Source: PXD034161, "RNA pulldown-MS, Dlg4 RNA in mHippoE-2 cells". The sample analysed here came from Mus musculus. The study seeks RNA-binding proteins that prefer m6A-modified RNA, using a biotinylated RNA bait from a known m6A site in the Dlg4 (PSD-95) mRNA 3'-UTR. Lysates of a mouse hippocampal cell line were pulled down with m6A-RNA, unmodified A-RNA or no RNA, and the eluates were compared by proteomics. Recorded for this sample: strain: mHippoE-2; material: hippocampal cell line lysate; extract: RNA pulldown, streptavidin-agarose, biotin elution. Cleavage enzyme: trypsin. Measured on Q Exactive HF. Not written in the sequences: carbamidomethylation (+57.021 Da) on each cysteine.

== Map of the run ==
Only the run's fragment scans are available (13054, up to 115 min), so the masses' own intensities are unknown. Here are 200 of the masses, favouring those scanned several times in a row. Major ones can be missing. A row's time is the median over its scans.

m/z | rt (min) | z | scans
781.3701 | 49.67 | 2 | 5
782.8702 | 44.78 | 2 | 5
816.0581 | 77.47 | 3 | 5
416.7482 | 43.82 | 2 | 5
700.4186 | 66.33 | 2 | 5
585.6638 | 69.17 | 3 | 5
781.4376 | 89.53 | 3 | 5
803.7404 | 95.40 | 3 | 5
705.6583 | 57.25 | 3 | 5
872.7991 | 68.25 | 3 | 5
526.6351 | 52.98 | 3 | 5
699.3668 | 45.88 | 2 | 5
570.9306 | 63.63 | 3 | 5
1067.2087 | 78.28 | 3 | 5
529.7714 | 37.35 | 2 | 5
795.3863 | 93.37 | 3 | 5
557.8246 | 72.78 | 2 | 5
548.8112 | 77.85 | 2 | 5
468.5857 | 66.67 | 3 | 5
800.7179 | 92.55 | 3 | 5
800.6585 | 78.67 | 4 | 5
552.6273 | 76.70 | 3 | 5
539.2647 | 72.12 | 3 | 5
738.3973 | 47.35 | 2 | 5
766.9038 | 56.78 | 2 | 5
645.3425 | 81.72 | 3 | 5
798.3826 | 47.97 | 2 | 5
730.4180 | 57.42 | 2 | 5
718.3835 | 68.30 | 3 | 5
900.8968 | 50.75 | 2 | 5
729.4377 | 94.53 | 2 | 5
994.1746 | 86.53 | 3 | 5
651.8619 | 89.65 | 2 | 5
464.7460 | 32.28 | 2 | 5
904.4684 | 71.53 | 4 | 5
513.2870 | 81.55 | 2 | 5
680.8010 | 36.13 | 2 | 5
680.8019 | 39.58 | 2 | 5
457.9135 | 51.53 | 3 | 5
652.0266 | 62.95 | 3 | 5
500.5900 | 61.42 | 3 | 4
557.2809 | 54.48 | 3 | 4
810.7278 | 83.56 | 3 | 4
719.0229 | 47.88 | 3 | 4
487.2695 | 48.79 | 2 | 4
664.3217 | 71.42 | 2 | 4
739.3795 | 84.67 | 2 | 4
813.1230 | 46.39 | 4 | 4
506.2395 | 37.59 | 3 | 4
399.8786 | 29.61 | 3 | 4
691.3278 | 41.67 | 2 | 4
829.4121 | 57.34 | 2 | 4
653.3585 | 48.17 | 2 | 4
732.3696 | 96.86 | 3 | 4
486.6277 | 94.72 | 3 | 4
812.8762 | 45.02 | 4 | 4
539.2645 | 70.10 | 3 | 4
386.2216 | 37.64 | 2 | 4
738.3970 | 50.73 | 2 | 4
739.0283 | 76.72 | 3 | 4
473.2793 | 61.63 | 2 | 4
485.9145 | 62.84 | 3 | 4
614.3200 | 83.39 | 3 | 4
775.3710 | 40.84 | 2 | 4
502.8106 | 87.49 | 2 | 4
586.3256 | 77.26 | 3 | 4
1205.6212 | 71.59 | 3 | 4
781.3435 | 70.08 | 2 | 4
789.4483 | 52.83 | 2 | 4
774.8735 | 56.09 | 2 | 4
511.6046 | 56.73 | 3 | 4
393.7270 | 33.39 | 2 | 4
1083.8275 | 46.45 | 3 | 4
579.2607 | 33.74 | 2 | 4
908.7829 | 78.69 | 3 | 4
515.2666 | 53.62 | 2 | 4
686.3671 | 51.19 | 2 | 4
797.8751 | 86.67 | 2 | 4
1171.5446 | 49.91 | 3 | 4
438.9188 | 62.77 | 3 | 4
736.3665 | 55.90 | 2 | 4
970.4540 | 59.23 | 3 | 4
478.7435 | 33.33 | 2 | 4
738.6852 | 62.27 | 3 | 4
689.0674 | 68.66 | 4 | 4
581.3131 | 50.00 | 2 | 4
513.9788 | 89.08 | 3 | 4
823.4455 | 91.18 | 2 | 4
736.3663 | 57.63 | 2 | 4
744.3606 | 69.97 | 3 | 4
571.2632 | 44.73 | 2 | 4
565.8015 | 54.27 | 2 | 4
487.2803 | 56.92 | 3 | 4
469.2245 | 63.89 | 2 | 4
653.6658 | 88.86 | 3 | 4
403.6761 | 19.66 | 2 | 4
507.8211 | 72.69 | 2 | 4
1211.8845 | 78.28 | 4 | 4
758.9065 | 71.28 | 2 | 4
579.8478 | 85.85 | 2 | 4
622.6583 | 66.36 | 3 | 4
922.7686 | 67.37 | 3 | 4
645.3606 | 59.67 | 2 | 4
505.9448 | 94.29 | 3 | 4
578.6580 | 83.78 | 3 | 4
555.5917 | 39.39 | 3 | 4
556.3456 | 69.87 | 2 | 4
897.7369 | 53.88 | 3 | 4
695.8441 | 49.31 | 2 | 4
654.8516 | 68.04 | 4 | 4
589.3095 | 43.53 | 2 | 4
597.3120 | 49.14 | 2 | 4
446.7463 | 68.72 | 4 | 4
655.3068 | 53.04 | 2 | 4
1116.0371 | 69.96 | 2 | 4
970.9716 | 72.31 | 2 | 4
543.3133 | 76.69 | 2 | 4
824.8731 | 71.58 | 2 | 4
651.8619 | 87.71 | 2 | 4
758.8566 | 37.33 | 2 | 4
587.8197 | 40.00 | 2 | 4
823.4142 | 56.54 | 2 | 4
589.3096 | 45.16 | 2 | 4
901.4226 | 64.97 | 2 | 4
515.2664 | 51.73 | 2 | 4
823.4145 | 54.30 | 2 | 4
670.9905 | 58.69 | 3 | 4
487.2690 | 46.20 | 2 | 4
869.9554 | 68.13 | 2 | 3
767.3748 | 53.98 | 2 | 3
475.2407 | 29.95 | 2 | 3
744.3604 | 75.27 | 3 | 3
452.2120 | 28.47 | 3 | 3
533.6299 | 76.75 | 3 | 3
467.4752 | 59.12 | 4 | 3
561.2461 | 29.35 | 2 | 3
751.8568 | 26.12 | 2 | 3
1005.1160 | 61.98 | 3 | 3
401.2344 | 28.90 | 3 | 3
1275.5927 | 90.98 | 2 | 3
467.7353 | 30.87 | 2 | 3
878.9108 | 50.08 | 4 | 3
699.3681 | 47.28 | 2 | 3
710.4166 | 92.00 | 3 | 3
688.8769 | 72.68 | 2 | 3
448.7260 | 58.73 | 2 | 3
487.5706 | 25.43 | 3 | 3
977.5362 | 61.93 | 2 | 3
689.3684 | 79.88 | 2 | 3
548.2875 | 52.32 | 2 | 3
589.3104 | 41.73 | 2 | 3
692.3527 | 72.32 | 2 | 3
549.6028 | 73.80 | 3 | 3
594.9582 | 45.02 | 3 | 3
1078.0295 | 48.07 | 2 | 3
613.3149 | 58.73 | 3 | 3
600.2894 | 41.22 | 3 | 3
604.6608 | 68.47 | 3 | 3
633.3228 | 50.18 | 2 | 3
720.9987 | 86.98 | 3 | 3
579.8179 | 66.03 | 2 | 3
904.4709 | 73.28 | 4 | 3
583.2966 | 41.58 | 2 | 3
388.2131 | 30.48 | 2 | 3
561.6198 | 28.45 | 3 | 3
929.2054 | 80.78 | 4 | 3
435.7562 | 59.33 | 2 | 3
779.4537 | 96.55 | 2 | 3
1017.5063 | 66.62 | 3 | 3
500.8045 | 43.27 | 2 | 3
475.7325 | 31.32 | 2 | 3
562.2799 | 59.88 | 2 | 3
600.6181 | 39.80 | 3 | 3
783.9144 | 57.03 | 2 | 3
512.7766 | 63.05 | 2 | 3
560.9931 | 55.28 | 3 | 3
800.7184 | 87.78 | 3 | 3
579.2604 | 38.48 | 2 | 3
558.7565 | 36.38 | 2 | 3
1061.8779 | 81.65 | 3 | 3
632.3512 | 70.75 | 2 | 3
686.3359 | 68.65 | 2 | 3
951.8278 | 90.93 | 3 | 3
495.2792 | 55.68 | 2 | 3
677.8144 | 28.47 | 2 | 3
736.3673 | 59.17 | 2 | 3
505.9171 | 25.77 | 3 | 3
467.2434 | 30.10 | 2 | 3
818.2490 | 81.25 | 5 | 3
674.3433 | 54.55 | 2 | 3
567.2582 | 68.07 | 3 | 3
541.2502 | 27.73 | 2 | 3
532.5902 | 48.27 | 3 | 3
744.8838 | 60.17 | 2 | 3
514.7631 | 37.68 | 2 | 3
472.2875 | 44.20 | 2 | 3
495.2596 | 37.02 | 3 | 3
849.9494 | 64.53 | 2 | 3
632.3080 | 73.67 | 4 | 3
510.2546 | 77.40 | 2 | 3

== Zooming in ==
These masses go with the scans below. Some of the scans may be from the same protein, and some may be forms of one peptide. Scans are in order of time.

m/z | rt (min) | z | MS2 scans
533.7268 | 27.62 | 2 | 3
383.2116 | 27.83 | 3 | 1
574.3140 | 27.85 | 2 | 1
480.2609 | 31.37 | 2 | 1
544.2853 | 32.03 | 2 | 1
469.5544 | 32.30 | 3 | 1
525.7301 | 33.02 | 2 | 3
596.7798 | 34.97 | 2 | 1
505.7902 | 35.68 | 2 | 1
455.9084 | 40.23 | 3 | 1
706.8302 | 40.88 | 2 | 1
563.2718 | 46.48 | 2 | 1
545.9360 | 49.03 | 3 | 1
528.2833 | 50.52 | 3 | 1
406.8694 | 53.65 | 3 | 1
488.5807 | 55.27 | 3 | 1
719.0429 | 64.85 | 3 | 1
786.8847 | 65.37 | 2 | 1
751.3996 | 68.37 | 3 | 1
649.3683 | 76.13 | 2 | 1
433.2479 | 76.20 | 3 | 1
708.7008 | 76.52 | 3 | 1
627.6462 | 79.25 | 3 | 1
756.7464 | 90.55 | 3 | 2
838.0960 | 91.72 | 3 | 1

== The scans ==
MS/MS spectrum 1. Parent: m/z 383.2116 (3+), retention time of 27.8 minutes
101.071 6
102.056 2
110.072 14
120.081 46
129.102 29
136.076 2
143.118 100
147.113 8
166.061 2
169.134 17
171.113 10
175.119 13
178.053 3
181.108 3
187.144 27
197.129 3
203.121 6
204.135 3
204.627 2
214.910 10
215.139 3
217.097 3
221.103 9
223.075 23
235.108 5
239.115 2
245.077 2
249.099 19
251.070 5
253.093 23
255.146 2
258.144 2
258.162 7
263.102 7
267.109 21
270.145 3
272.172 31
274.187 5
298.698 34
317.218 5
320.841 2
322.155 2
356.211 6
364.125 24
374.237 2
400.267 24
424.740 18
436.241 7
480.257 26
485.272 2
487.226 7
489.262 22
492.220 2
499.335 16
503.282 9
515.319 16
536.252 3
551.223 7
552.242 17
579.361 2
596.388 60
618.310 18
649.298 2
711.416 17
Suggested sequence: GIEHDPVKPR [99%]
Source protein: DNA polymerase eta (Polh, Q9JJN0)
Explained peaks:
102.056,imm E
110.072,imm H
143.118,a2
169.134,int PV-28
171.113,b2
175.119,y1
197.129,int PV
239.115,int EH-28
249.099,int EH-18
253.093,int HD
255.146,y2-17
267.109,int EH
272.172,y2
298.698,y5^2+
356.211,y6^2+
400.267,y3
424.740,y7^2+
480.257,y8-18^2+
489.262,y8^2+
499.335,y4
552.242,b5
579.361,y5-17
596.388,y5
649.298,b6
711.416,y6

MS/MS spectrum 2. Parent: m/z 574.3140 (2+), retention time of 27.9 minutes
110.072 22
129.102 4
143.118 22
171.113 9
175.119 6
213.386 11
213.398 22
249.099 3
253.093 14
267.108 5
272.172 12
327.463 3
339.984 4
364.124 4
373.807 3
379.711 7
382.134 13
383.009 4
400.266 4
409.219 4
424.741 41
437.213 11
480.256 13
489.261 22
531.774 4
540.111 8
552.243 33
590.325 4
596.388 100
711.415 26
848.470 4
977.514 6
The same neutral mass as scan 1, at another charge and at about the same time. The peaks in common include that scan's b5, y1, y2, y3, y5, y6, y7^2+ and y8^2+.
Suggested sequence: GIEHDPVKPR [99%]
Source protein: DNA polymerase eta (Polh, Q9JJN0)
Explained peaks:
110.072,imm H
143.118,a2
171.113,b2
175.119,y1
249.099,int EH-18
253.093,int HD
267.108,int EH
272.172,y2
364.124,int EHD-18
382.134,int EHD
400.266,y3
409.219,a4
424.741,y7^2+
437.213,b4
480.256,y8-18^2+
489.261,y8^2+
552.243,b5
596.388,y5
711.415,y6
848.470,y7
977.514,y8

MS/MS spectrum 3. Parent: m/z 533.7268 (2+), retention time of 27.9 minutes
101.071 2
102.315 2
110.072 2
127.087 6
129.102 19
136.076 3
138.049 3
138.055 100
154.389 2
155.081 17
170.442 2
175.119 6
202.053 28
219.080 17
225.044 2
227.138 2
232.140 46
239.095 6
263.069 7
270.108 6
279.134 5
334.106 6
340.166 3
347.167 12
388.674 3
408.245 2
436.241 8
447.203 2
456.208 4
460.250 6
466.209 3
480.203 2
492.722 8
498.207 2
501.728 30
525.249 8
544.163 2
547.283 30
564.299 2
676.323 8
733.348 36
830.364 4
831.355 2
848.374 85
Suggested sequence: M(+15.99)EGGEVTGDR [98%]
Source protein: Ribosomal RNA processing protein 36 homolog (Rrp36, Q3UFY0)
Explained peaks:
175.119,y1
270.108,b3-64
334.106,b3
347.167,y3
501.728,prec-64^2+
547.283,y5
676.323,y6
733.348,y7

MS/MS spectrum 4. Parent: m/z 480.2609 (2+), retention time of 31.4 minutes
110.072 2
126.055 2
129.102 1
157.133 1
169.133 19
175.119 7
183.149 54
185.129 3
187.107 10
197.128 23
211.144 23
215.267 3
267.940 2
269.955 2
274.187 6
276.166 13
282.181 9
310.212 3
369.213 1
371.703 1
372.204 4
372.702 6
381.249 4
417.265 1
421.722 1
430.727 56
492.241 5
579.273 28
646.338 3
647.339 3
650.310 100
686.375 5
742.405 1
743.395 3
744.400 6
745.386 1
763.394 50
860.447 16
Suggested sequence: VPIASSETR [99%]
Source protein: DNA polymerase eta (Polh, Q9JJN0)
Explained peaks:
157.133,int IA-28
169.133,a2
175.119,y1
183.149,int PI-28
185.129,int IA
197.128,b2
211.144,int PI
276.166,y2
282.181,int PIA
310.212,b3
369.213,int PIAS
381.249,b4
421.722,y8-18^2+
430.727,y8^2+
492.241,y4
579.273,y5
650.310,y6
745.386,y7-18
763.394,y7
860.447,y8

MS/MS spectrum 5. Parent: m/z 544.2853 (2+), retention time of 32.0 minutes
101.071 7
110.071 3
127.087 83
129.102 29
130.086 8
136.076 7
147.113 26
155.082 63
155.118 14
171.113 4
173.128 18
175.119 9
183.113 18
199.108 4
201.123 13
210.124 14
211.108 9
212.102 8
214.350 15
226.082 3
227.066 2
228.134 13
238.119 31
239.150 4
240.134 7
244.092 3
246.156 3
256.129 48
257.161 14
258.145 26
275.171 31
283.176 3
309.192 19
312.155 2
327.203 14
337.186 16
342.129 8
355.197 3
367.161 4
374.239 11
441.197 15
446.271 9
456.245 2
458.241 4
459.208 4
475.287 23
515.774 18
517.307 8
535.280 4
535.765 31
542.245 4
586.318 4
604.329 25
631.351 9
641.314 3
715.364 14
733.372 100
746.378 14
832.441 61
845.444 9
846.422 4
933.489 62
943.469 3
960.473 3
Suggested sequence: GPTVEETVQK [99%]
Source protein: DNA polymerase eta (Polh, Q9JJN0)
Explained peaks:
101.071,imm Q
127.087,a2
129.102,y1-18
130.086,y1-17
147.113,y1
155.082,b2
171.113,int PT-28
173.128,int TV-28
183.113,int TV-18
199.108,int PT
201.123,int TV
228.134,a3
238.119,b3-18
256.129,b3
257.161,y2-18
258.145,y2-17
275.171,y2
327.203,a4
337.186,b4-18
355.197,b4
374.239,y3
458.241,y8-18^2+
459.208,int TVEE
475.287,y4
515.774,y9^2+
535.280,prec-18^2+
586.318,y5-18
604.329,y5
715.364,y6-18
733.372,y6
832.441,y7
933.489,y8
Likely also present: QDVDNASLAR [z=2] - y1 175.119, b2 244.092, y2 246.156, y4 446.271, y5 517.307, y6 631.351, y7 746.378, y8 845.444, y9 960.473

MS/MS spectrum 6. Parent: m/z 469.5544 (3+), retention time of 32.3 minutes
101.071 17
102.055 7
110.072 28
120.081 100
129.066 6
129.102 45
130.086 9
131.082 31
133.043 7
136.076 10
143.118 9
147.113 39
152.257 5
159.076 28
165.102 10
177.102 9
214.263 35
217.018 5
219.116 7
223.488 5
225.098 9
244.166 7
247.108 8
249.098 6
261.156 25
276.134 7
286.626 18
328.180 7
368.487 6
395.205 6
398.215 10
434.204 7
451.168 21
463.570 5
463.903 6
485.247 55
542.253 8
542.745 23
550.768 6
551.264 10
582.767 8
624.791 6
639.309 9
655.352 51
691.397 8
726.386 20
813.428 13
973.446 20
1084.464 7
Suggested sequence: TGFQCSAGISHNK [99%]
Source protein: DNA polymerase eta (Polh, Q9JJN0)
Explained peaks:
101.071,imm Q
110.072,imm H
120.081,imm F
129.066,int AG
129.102,y1-18
130.086,y1-17
131.082,y2^2+
133.043,imm C(cam)
147.113,y1
159.076,b2
225.098,int SH
261.156,y2
276.134,int FQ
328.180,y6^2+
395.205,int GISH
398.215,y3
434.204,b4
485.247,y4
542.253,y10-18^2+
542.745,y10-17^2+
551.264,y10^2+
624.791,y11^2+
655.352,y6
726.386,y7
813.428,y8
973.446,y9

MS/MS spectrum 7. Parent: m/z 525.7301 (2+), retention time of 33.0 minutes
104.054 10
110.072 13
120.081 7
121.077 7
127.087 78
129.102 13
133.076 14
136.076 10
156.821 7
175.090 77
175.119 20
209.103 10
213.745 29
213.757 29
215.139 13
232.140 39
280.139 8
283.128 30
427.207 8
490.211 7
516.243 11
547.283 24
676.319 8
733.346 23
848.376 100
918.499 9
Relative to scan 3, this peptide measures about 15.99 Da lighter. Recurring here: that scan's y1, y5, y6 and y7.
Suggested sequence: MEGGEVTGDR [90%]
Source protein: Ribosomal RNA processing protein 36 homolog (Rrp36, Q3UFY0)
Explained peaks:
104.054,imm M
175.119,y1
547.283,y5
676.319,y6
733.346,y7

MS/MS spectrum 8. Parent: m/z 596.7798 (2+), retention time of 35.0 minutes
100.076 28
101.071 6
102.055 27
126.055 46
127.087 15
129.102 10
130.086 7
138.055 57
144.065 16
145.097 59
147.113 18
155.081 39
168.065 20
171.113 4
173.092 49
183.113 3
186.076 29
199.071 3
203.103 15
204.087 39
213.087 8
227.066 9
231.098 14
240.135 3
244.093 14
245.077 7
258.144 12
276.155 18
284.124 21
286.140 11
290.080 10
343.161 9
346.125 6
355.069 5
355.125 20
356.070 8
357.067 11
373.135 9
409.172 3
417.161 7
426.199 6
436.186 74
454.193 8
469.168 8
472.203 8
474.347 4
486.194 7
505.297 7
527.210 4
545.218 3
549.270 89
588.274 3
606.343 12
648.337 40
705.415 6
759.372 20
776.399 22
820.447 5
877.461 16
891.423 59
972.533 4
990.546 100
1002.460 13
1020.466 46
Suggested sequence: ATEDQVLCEK [99%]
Source protein: DNA polymerase eta (Polh, Q9JJN0)
Explained peaks:
101.071,imm Q
102.055,imm E
129.102,y1-18
130.086,y1-17
145.097,a2
147.113,y1
155.081,b2-18
173.092,b2
203.103,int TE-28
213.087,int TE-18
227.066,int ED-18
231.098,int TE
244.093,int DQ
245.077,int ED
258.144,y2-18
276.155,y2
284.124,b3-18
290.080,int CE
343.161,int DQV
346.125,int TED
355.125,int EDQ-18
373.135,int EDQ
417.161,b4
436.186,y3
472.203,int EDQV
527.210,b5-18
545.218,b5
549.270,y4
648.337,y5
759.372,y6-17
776.399,y6
891.423,y7
1002.460,y8-18
1020.466,y8

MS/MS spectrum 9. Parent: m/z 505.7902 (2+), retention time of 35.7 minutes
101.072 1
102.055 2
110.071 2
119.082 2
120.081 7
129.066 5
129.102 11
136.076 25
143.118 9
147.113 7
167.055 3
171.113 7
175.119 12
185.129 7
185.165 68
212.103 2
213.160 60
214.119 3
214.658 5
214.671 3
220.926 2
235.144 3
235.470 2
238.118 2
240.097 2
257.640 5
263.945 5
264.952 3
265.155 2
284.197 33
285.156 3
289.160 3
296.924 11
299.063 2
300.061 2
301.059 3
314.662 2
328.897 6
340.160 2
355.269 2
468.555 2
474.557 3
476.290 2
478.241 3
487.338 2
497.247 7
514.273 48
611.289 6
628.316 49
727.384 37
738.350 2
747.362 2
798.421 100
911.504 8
Suggested sequence: VLAVNPQNR [99%]
Source protein: Peptidyl-prolyl cis-trans isomerase FKBP5 (Fkbp5, Q64378)
Explained peaks:
101.072,imm Q
143.118,int AV-28
171.113,int AV
175.119,y1
185.129,int LA
185.165,a2
212.103,int NP
213.160,b2
214.119,int VN
257.640,y4^2+
284.197,b3
285.156,int AVN
289.160,y2
314.662,y5^2+
340.160,int NPQ
497.247,y4-17
514.273,y4
611.289,y5-17
628.316,y5
727.384,y6
798.421,y7
911.504,y8

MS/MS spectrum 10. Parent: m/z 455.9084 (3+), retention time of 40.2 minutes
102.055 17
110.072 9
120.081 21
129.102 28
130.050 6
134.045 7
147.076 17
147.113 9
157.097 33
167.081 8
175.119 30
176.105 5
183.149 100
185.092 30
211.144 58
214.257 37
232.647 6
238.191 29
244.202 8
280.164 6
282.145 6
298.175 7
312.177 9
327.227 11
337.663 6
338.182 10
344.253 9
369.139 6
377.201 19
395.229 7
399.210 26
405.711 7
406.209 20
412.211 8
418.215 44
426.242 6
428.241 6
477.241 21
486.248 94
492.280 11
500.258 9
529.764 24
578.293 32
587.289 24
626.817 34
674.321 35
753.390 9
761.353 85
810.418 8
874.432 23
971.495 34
Suggested sequence: LPPSPLSSSTSHR [99%]
Source protein: Zinc finger CCCH-type antiviral protein 1 (Zc3hav1, Q3UPF5)
Explained peaks:
110.072,imm H
157.097,int PS-28
167.081,int PS-18
175.119,y1
183.149,a2
185.092,int PS
211.144,b2
280.164,int SPL-18
282.145,int PPS
298.175,int SPL
312.177,y2
337.663,y6^2+
395.229,b4
399.210,y3
418.215,y12^3+
477.241,y9-18^2+
486.248,y9^2+
492.280,b5
500.258,y4
529.764,y10^2+
578.293,y11^2+
587.289,y5
626.817,y12^2+
674.321,y6
761.353,y7
874.432,y8
971.495,y9

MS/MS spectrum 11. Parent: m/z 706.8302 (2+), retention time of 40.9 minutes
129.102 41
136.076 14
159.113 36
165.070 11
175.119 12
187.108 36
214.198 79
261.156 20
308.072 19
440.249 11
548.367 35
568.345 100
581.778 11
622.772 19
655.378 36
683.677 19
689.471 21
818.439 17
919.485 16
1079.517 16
Suggested sequence: SVM(+15.99)CTYSPPLNK [99%]
Source protein: Cellular tumor antigen p53 (Tp53, P02340)
Explained peaks:
129.102,y1-18
136.076,imm Y
159.113,a2
187.108,b2
261.156,y2
308.072,int M(+15.99)C
568.345,y5
655.378,y6
818.439,y7
919.485,y8
1079.517,y9

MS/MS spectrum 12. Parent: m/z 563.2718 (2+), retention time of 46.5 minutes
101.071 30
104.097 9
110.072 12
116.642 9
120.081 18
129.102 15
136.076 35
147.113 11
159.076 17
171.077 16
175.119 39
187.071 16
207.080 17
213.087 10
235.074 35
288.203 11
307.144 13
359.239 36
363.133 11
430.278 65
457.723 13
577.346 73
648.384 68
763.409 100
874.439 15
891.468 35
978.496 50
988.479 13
Suggested sequence: M(+15.99)SQDAFAAIR [99%]
Source protein: DNA polymerase eta (Polh, Q9JJN0)
Explained peaks:
101.071,imm Q
120.081,imm F
159.076,int DA-28
171.077,b2-64
175.119,y1
187.071,int DA
207.080,a2
235.074,b2
288.203,y2
359.239,y3
363.133,b3
430.278,y4
577.346,y5
648.384,y6
763.409,y7
874.439,y8-17
891.468,y8
978.496,y9

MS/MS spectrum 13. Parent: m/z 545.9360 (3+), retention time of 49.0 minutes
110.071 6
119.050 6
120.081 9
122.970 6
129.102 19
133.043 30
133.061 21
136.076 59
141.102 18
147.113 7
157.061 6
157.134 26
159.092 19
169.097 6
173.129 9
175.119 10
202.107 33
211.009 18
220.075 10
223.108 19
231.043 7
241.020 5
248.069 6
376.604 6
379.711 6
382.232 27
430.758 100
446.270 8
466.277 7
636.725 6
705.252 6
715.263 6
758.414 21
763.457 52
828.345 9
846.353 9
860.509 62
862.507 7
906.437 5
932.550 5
Suggested sequence: CSDGDGLAPPQHLIR [90%]
Source protein: Cellular tumor antigen p53 (Tp53, P02340)
Explained peaks:
110.071,imm H
133.043,a1
141.102,int AP-28
169.097,int AP
175.119,y1
220.075,a2
248.069,b2
382.232,y6^2+
430.758,y7^2+
466.277,y8^2+
705.252,b7
763.457,y6
860.509,y7

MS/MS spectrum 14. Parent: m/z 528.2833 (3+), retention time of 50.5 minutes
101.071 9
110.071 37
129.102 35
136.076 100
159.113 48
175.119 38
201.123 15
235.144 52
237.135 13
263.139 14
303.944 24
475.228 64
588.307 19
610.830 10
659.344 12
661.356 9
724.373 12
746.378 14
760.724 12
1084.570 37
Suggested sequence: YVVHPQISALNADR [99%]
Source protein: Large ribosomal subunit protein mL65 (Mrps30, Q9D0G0)
Explained peaks:
101.071,imm Q
110.071,imm H
136.076,imm Y
175.119,y1
201.123,int IS
235.144,a2
237.135,int VH
263.139,b2
475.228,y4
588.307,y5
659.344,y6
724.373,b6
746.378,y7
1084.570,y10

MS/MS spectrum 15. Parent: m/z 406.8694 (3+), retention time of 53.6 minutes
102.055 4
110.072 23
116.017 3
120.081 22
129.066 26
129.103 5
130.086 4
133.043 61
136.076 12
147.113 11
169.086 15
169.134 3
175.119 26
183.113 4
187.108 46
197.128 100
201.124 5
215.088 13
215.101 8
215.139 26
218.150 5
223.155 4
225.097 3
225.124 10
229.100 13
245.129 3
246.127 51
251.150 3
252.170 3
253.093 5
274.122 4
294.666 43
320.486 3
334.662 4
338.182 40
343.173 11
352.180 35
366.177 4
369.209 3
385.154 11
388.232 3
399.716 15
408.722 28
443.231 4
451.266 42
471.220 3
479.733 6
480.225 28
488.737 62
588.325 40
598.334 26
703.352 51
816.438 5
Suggested sequence: EICLDHLYR [99%]
Source protein: Zinc finger CCCH-type antiviral protein 1 (Zc3hav1, Q3UPF5)
Explained peaks:
102.055,a1
110.072,imm H
133.043,imm C(cam)
136.076,imm Y
175.119,y1
215.139,a2
223.155,int HL-28
225.097,int DH-28
225.124,b2-18
246.127,int IC-28
251.150,int HL
253.093,int DH
274.122,int IC
294.666,y4^2+
338.182,y2
343.173,y5-18^2+
352.180,y5^2+
366.177,int LDH
385.154,b3-18
399.716,y6-18^2+
408.722,y6^2+
451.266,y3
479.733,y7-18^2+
480.225,y7-17^2+
488.737,y7^2+
588.325,y4
703.352,y5
816.438,y6

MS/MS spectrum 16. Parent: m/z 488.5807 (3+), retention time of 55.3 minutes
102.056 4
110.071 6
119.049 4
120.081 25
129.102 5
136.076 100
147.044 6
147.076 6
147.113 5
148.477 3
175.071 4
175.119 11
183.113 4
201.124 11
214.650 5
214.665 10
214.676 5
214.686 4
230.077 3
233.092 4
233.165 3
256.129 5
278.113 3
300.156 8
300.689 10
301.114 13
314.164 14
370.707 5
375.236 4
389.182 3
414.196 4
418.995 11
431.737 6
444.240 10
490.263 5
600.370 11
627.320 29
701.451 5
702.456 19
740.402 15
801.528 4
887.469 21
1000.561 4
Suggested sequence: YNDALFIHDTVR [99%]
Source protein: ATP-dependent RNA helicase DHX58 (Dhx58, Q99J87)
Explained peaks:
110.071,imm H
120.081,imm F
136.076,imm Y
175.119,y1
183.113,int TV-18
201.124,int TV
230.077,int ND
278.113,b2
300.156,int DAL
301.114,int NDA
314.164,y5^2+
370.707,y6^2+
375.236,y3
414.196,int NDAL
444.240,y7^2+
490.263,y4
627.320,y5
740.402,y6
887.469,y7
1000.561,y8

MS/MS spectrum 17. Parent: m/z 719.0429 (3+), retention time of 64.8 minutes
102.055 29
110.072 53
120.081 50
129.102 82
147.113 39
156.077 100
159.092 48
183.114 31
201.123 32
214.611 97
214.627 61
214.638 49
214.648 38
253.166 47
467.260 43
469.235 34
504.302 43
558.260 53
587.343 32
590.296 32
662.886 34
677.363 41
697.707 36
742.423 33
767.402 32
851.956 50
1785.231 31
Suggested sequence: LRPHGM(+15.99)QTLESFFKPLTH [90%]
Source protein: DNA polymerase eta (Polh, Q9JJN0)
Explained peaks:
102.055,imm E
110.072,imm H
120.081,imm F
156.077,y1
253.166,b2-17
467.260,y4
469.235,b8^2+
504.302,b4
590.296,b10^2+
697.707,prec-64^3+
742.423,y6

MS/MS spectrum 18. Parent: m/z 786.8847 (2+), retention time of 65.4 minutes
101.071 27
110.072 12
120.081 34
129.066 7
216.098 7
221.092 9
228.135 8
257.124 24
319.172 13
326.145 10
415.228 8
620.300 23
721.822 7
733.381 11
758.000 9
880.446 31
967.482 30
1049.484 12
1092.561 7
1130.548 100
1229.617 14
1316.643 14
Suggested sequence: AGQSVYSFLATEGSR [99%]
Source protein: ATP-dependent RNA helicase DHX58 (Dhx58, Q99J87)
Explained peaks:
101.071,a2
120.081,imm F
129.066,b2
216.098,int QS
257.124,b3
319.172,y3
326.145,b4-18
620.300,y6
733.381,y7
880.446,y8
967.482,y9
1130.548,y10
1229.617,y11
1316.643,y12

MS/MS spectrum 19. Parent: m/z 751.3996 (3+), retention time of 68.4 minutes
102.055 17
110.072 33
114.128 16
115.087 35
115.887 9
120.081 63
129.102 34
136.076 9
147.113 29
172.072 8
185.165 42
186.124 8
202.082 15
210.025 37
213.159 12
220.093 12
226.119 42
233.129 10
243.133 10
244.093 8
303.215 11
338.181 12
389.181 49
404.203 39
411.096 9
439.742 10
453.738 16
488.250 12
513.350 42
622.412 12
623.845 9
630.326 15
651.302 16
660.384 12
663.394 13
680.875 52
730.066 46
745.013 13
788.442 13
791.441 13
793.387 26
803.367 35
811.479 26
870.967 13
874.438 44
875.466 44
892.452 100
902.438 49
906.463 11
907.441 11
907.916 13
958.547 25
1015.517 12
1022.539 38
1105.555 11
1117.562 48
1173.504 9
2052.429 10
Suggested sequence: (-17.03)-QTLVSHGSVPQLFSQM(+15.99)PIRK [99%]
Source protein: DNA polymerase eta (Polh, Q9JJN0)
Explained peaks:
110.072,imm H
120.081,imm F
129.102,y1-18
147.113,y1
185.165,int LV-28
213.159,int LV
226.119,int PQ
303.215,y2
513.350,y4
623.845,y10-17^2+
660.384,y5
680.875,y11^2+
730.066,prec-64^3+
788.442,y6
793.387,b8
811.479,y7-64
870.967,y15^2+
874.438,b9-18
875.466,y7
892.452,b9
958.547,y8-64
1022.539,y8
1117.562,b11

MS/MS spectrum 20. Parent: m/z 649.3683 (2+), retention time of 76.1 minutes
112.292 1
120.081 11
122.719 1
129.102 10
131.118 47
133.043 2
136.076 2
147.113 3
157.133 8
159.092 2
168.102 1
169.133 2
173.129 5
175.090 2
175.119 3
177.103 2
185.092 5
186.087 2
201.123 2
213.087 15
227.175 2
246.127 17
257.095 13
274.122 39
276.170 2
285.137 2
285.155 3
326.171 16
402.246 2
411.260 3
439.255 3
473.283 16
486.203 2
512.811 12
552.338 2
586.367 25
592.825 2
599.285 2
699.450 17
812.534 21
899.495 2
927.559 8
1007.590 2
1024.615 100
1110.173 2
Suggested sequence: LCPDLLLAQVR [99%]
Source protein: DNA polymerase eta (Polh, Q9JJN0)
Explained peaks:
133.043,imm C(cam)
175.119,y1
185.092,int PD-28
213.087,int PD
227.175,int LL
246.127,a2
274.122,b2
326.171,int PDL
402.246,y3
439.255,int PDLL
473.283,y4
486.203,b4
512.811,y9^2+
552.338,int PDLLL
586.367,y5
592.825,y10^2+
599.285,b5
699.450,y6
812.534,y7
927.559,y8
1007.590,y9-17
1024.615,y9

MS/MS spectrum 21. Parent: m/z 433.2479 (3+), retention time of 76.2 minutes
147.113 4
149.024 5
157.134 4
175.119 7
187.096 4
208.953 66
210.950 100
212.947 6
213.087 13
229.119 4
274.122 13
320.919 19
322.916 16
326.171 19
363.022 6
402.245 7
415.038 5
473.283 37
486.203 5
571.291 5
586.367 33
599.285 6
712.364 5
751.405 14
The same neutral mass as scan 20, at another charge and at about the same time. Recurring here: that scan's b2, b4, b5, y1, y3, y4 and y5.
Suggested sequence: LCPDLLLAQVR [99%]
Source protein: DNA polymerase eta (Polh, Q9JJN0)
Explained peaks:
175.119,y1
274.122,b2
326.171,int PDL
402.245,y3
473.283,y4
486.203,b4
571.291,a5
586.367,y5
599.285,b5
712.364,b6

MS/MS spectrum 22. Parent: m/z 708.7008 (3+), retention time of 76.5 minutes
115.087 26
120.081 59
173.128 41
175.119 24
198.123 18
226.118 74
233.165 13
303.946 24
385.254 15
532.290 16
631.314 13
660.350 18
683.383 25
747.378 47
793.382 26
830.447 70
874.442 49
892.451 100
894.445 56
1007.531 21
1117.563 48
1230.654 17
Compared with scan 19, the neutral mass is about 128.10 Da lighter. Recurring here: that scan's b8, b9 and b11. Moved by the same mass: scan 19's y2 to 175.119 (y1 here), y4 to 385.254 (y3 here), y5 to 532.290 (y4 here), y6 to 660.350 (y5 here), y7 to 747.378 (y6 here).
Suggested sequence: (-17.03)-QTLVSHGSVPQLFSQM(+15.99)PIR [99%]
Source protein: DNA polymerase eta (Polh, Q9JJN0)
Explained peaks:
120.081,imm F
175.119,y1
198.123,int PQ-28
226.118,int PQ
385.254,y3
532.290,y4
631.314,b6-18
660.350,y5
683.383,y6-64
747.378,y6
793.382,b8
830.447,y7-64
874.442,b9-18
892.451,b9
894.445,y7
1007.531,y8
1117.563,b11
1230.654,b12

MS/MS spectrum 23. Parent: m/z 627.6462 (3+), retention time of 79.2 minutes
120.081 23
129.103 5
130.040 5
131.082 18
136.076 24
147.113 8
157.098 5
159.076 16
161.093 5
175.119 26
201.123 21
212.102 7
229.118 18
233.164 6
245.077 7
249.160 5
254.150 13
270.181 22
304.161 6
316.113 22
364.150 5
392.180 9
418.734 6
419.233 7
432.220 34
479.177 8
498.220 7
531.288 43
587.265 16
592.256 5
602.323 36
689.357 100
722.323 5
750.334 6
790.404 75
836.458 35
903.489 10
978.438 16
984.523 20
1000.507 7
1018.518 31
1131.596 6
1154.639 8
Suggested sequence: ASIDEAYIDLTSAVQER [99%]
Source protein: DNA polymerase eta (Polh, Q9JJN0)
Explained peaks:
131.082,a2
136.076,imm Y
159.076,b2
175.119,y1
201.123,int SI
229.118,int ID
245.077,int DE
254.150,b3-18
304.161,y2
316.113,int DEA
364.150,int EAY
392.180,int YID
432.220,y3
479.177,int DEAY
498.220,b5-18
531.288,y4
587.265,b6
602.323,y5
689.357,y6
750.334,b7
790.404,y7
903.489,y8
978.438,b9
1000.507,y9-18
1018.518,y9
1131.596,y10

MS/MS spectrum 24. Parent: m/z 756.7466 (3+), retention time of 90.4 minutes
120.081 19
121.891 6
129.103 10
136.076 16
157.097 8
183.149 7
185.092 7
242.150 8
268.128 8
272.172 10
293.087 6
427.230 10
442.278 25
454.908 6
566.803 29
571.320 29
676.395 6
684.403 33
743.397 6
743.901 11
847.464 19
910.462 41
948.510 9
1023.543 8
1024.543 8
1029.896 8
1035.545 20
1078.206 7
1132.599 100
Suggested sequence: LQGQPISADLLPSTYIEGLPR [99%]
Source protein: DNA polymerase eta (Polh, Q9JJN0)
Explained peaks:
136.076,imm Y
157.097,int PS-28
185.092,int PS
242.150,b2
272.172,y2
427.230,b4
442.278,y4
566.803,y10^2+
571.320,y5
684.403,y6
847.464,y7
910.462,b9
948.510,y8
1023.543,b10
1024.543,b10 13C
1035.545,y9
1132.599,y10

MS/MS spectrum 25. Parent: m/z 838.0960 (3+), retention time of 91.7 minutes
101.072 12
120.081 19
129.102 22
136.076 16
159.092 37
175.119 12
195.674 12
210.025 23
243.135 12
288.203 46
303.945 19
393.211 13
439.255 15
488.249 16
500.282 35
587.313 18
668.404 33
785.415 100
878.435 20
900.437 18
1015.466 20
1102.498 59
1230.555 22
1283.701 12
Suggested sequence: KQGLLQWLDSLQSDDPTSPDLR [90%]
Source protein: DNA polymerase eta (Polh, Q9JJN0)
Explained peaks:
101.072,imm Q
159.092,imm W
175.119,y1
288.203,y2
393.211,y7^2+
500.282,y4
587.313,y5
668.404,b6
785.415,y7
900.437,y8
1015.466,y9
1102.498,y10
1230.555,y11

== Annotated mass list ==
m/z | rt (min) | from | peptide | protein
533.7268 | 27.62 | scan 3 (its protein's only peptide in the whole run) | M(+15.99)EGGEVTGDR | Rrp36 (rests on one peptide)
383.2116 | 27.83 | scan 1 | GIEHDPVKPR | Polh
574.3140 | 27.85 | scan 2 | GIEHDPVKPR | Polh
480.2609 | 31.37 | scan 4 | VPIASSETR | Polh
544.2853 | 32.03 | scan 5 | GPTVEETVQK | Polh
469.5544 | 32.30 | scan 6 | TGFQCSAGISHNK | Polh
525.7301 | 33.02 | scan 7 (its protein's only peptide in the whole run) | MEGGEVTGDR | Rrp36 (rests on one peptide)
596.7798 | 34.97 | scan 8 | ATEDQVLCEK | Polh
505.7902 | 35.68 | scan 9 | VLAVNPQNR | Fkbp5
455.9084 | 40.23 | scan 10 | LPPSPLSSSTSHR | Zc3hav1
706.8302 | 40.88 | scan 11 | SVM(+15.99)CTYSPPLNK | Tp53
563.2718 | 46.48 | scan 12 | M(+15.99)SQDAFAAIR | Polh
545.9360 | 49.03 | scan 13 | CSDGDGLAPPQHLIR | Tp53
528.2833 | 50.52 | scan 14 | YVVHPQISALNADR | Mrps30
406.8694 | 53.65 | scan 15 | EICLDHLYR | Zc3hav1
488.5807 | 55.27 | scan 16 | YNDALFIHDTVR | Dhx58
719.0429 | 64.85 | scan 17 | LRPHGM(+15.99)QTLESFFKPLTH | Polh
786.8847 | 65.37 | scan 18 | AGQSVYSFLATEGSR | Dhx58
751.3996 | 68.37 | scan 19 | (-17.03)-QTLVSHGSVPQLFSQM(+15.99)PIRK | Polh
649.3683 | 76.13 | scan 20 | LCPDLLLAQVR | Polh
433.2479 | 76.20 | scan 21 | LCPDLLLAQVR | Polh
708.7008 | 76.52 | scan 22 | (-17.03)-QTLVSHGSVPQLFSQM(+15.99)PIR | Polh
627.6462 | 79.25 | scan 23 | ASIDEAYIDLTSAVQER | Polh
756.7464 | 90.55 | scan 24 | LQGQPISADLLPSTYIEGLPR | Polh
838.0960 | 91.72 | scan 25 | KQGLLQWLDSLQSDDPTSPDLR | Polh

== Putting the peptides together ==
- Scans 1, 2, 4, 5, 6, 8, 12, 17, 19, 20, 21, 22, 23, 24 and 25: 13 peptides of DNA polymerase eta (Polh, Q9JJN0). These scans cover residues 71-81, 112-128, 132-162, 167-188, 207-219, 234-253, 303-312, 394-403, 453-461, 609-618 and 677-694 of its 694 residues.
- Scans 10 and 15: 2 peptides of Zinc finger CCCH-type antiviral protein 1 (Zc3hav1, Q3UPF5). These scans cover residues 535-547 and 602-610 of its 946 residues.
- Scans 11 and 13: 2 peptides of Cellular tumor antigen p53 (Tp53, P02340). These scans cover residues 118-129 and 179-193 of its 390 residues.
- Scans 16 and 18: 2 peptides of ATP-dependent RNA helicase DHX58 (Dhx58, Q99J87). These scans cover residues 287-298 and 474-488 of its 678 residues.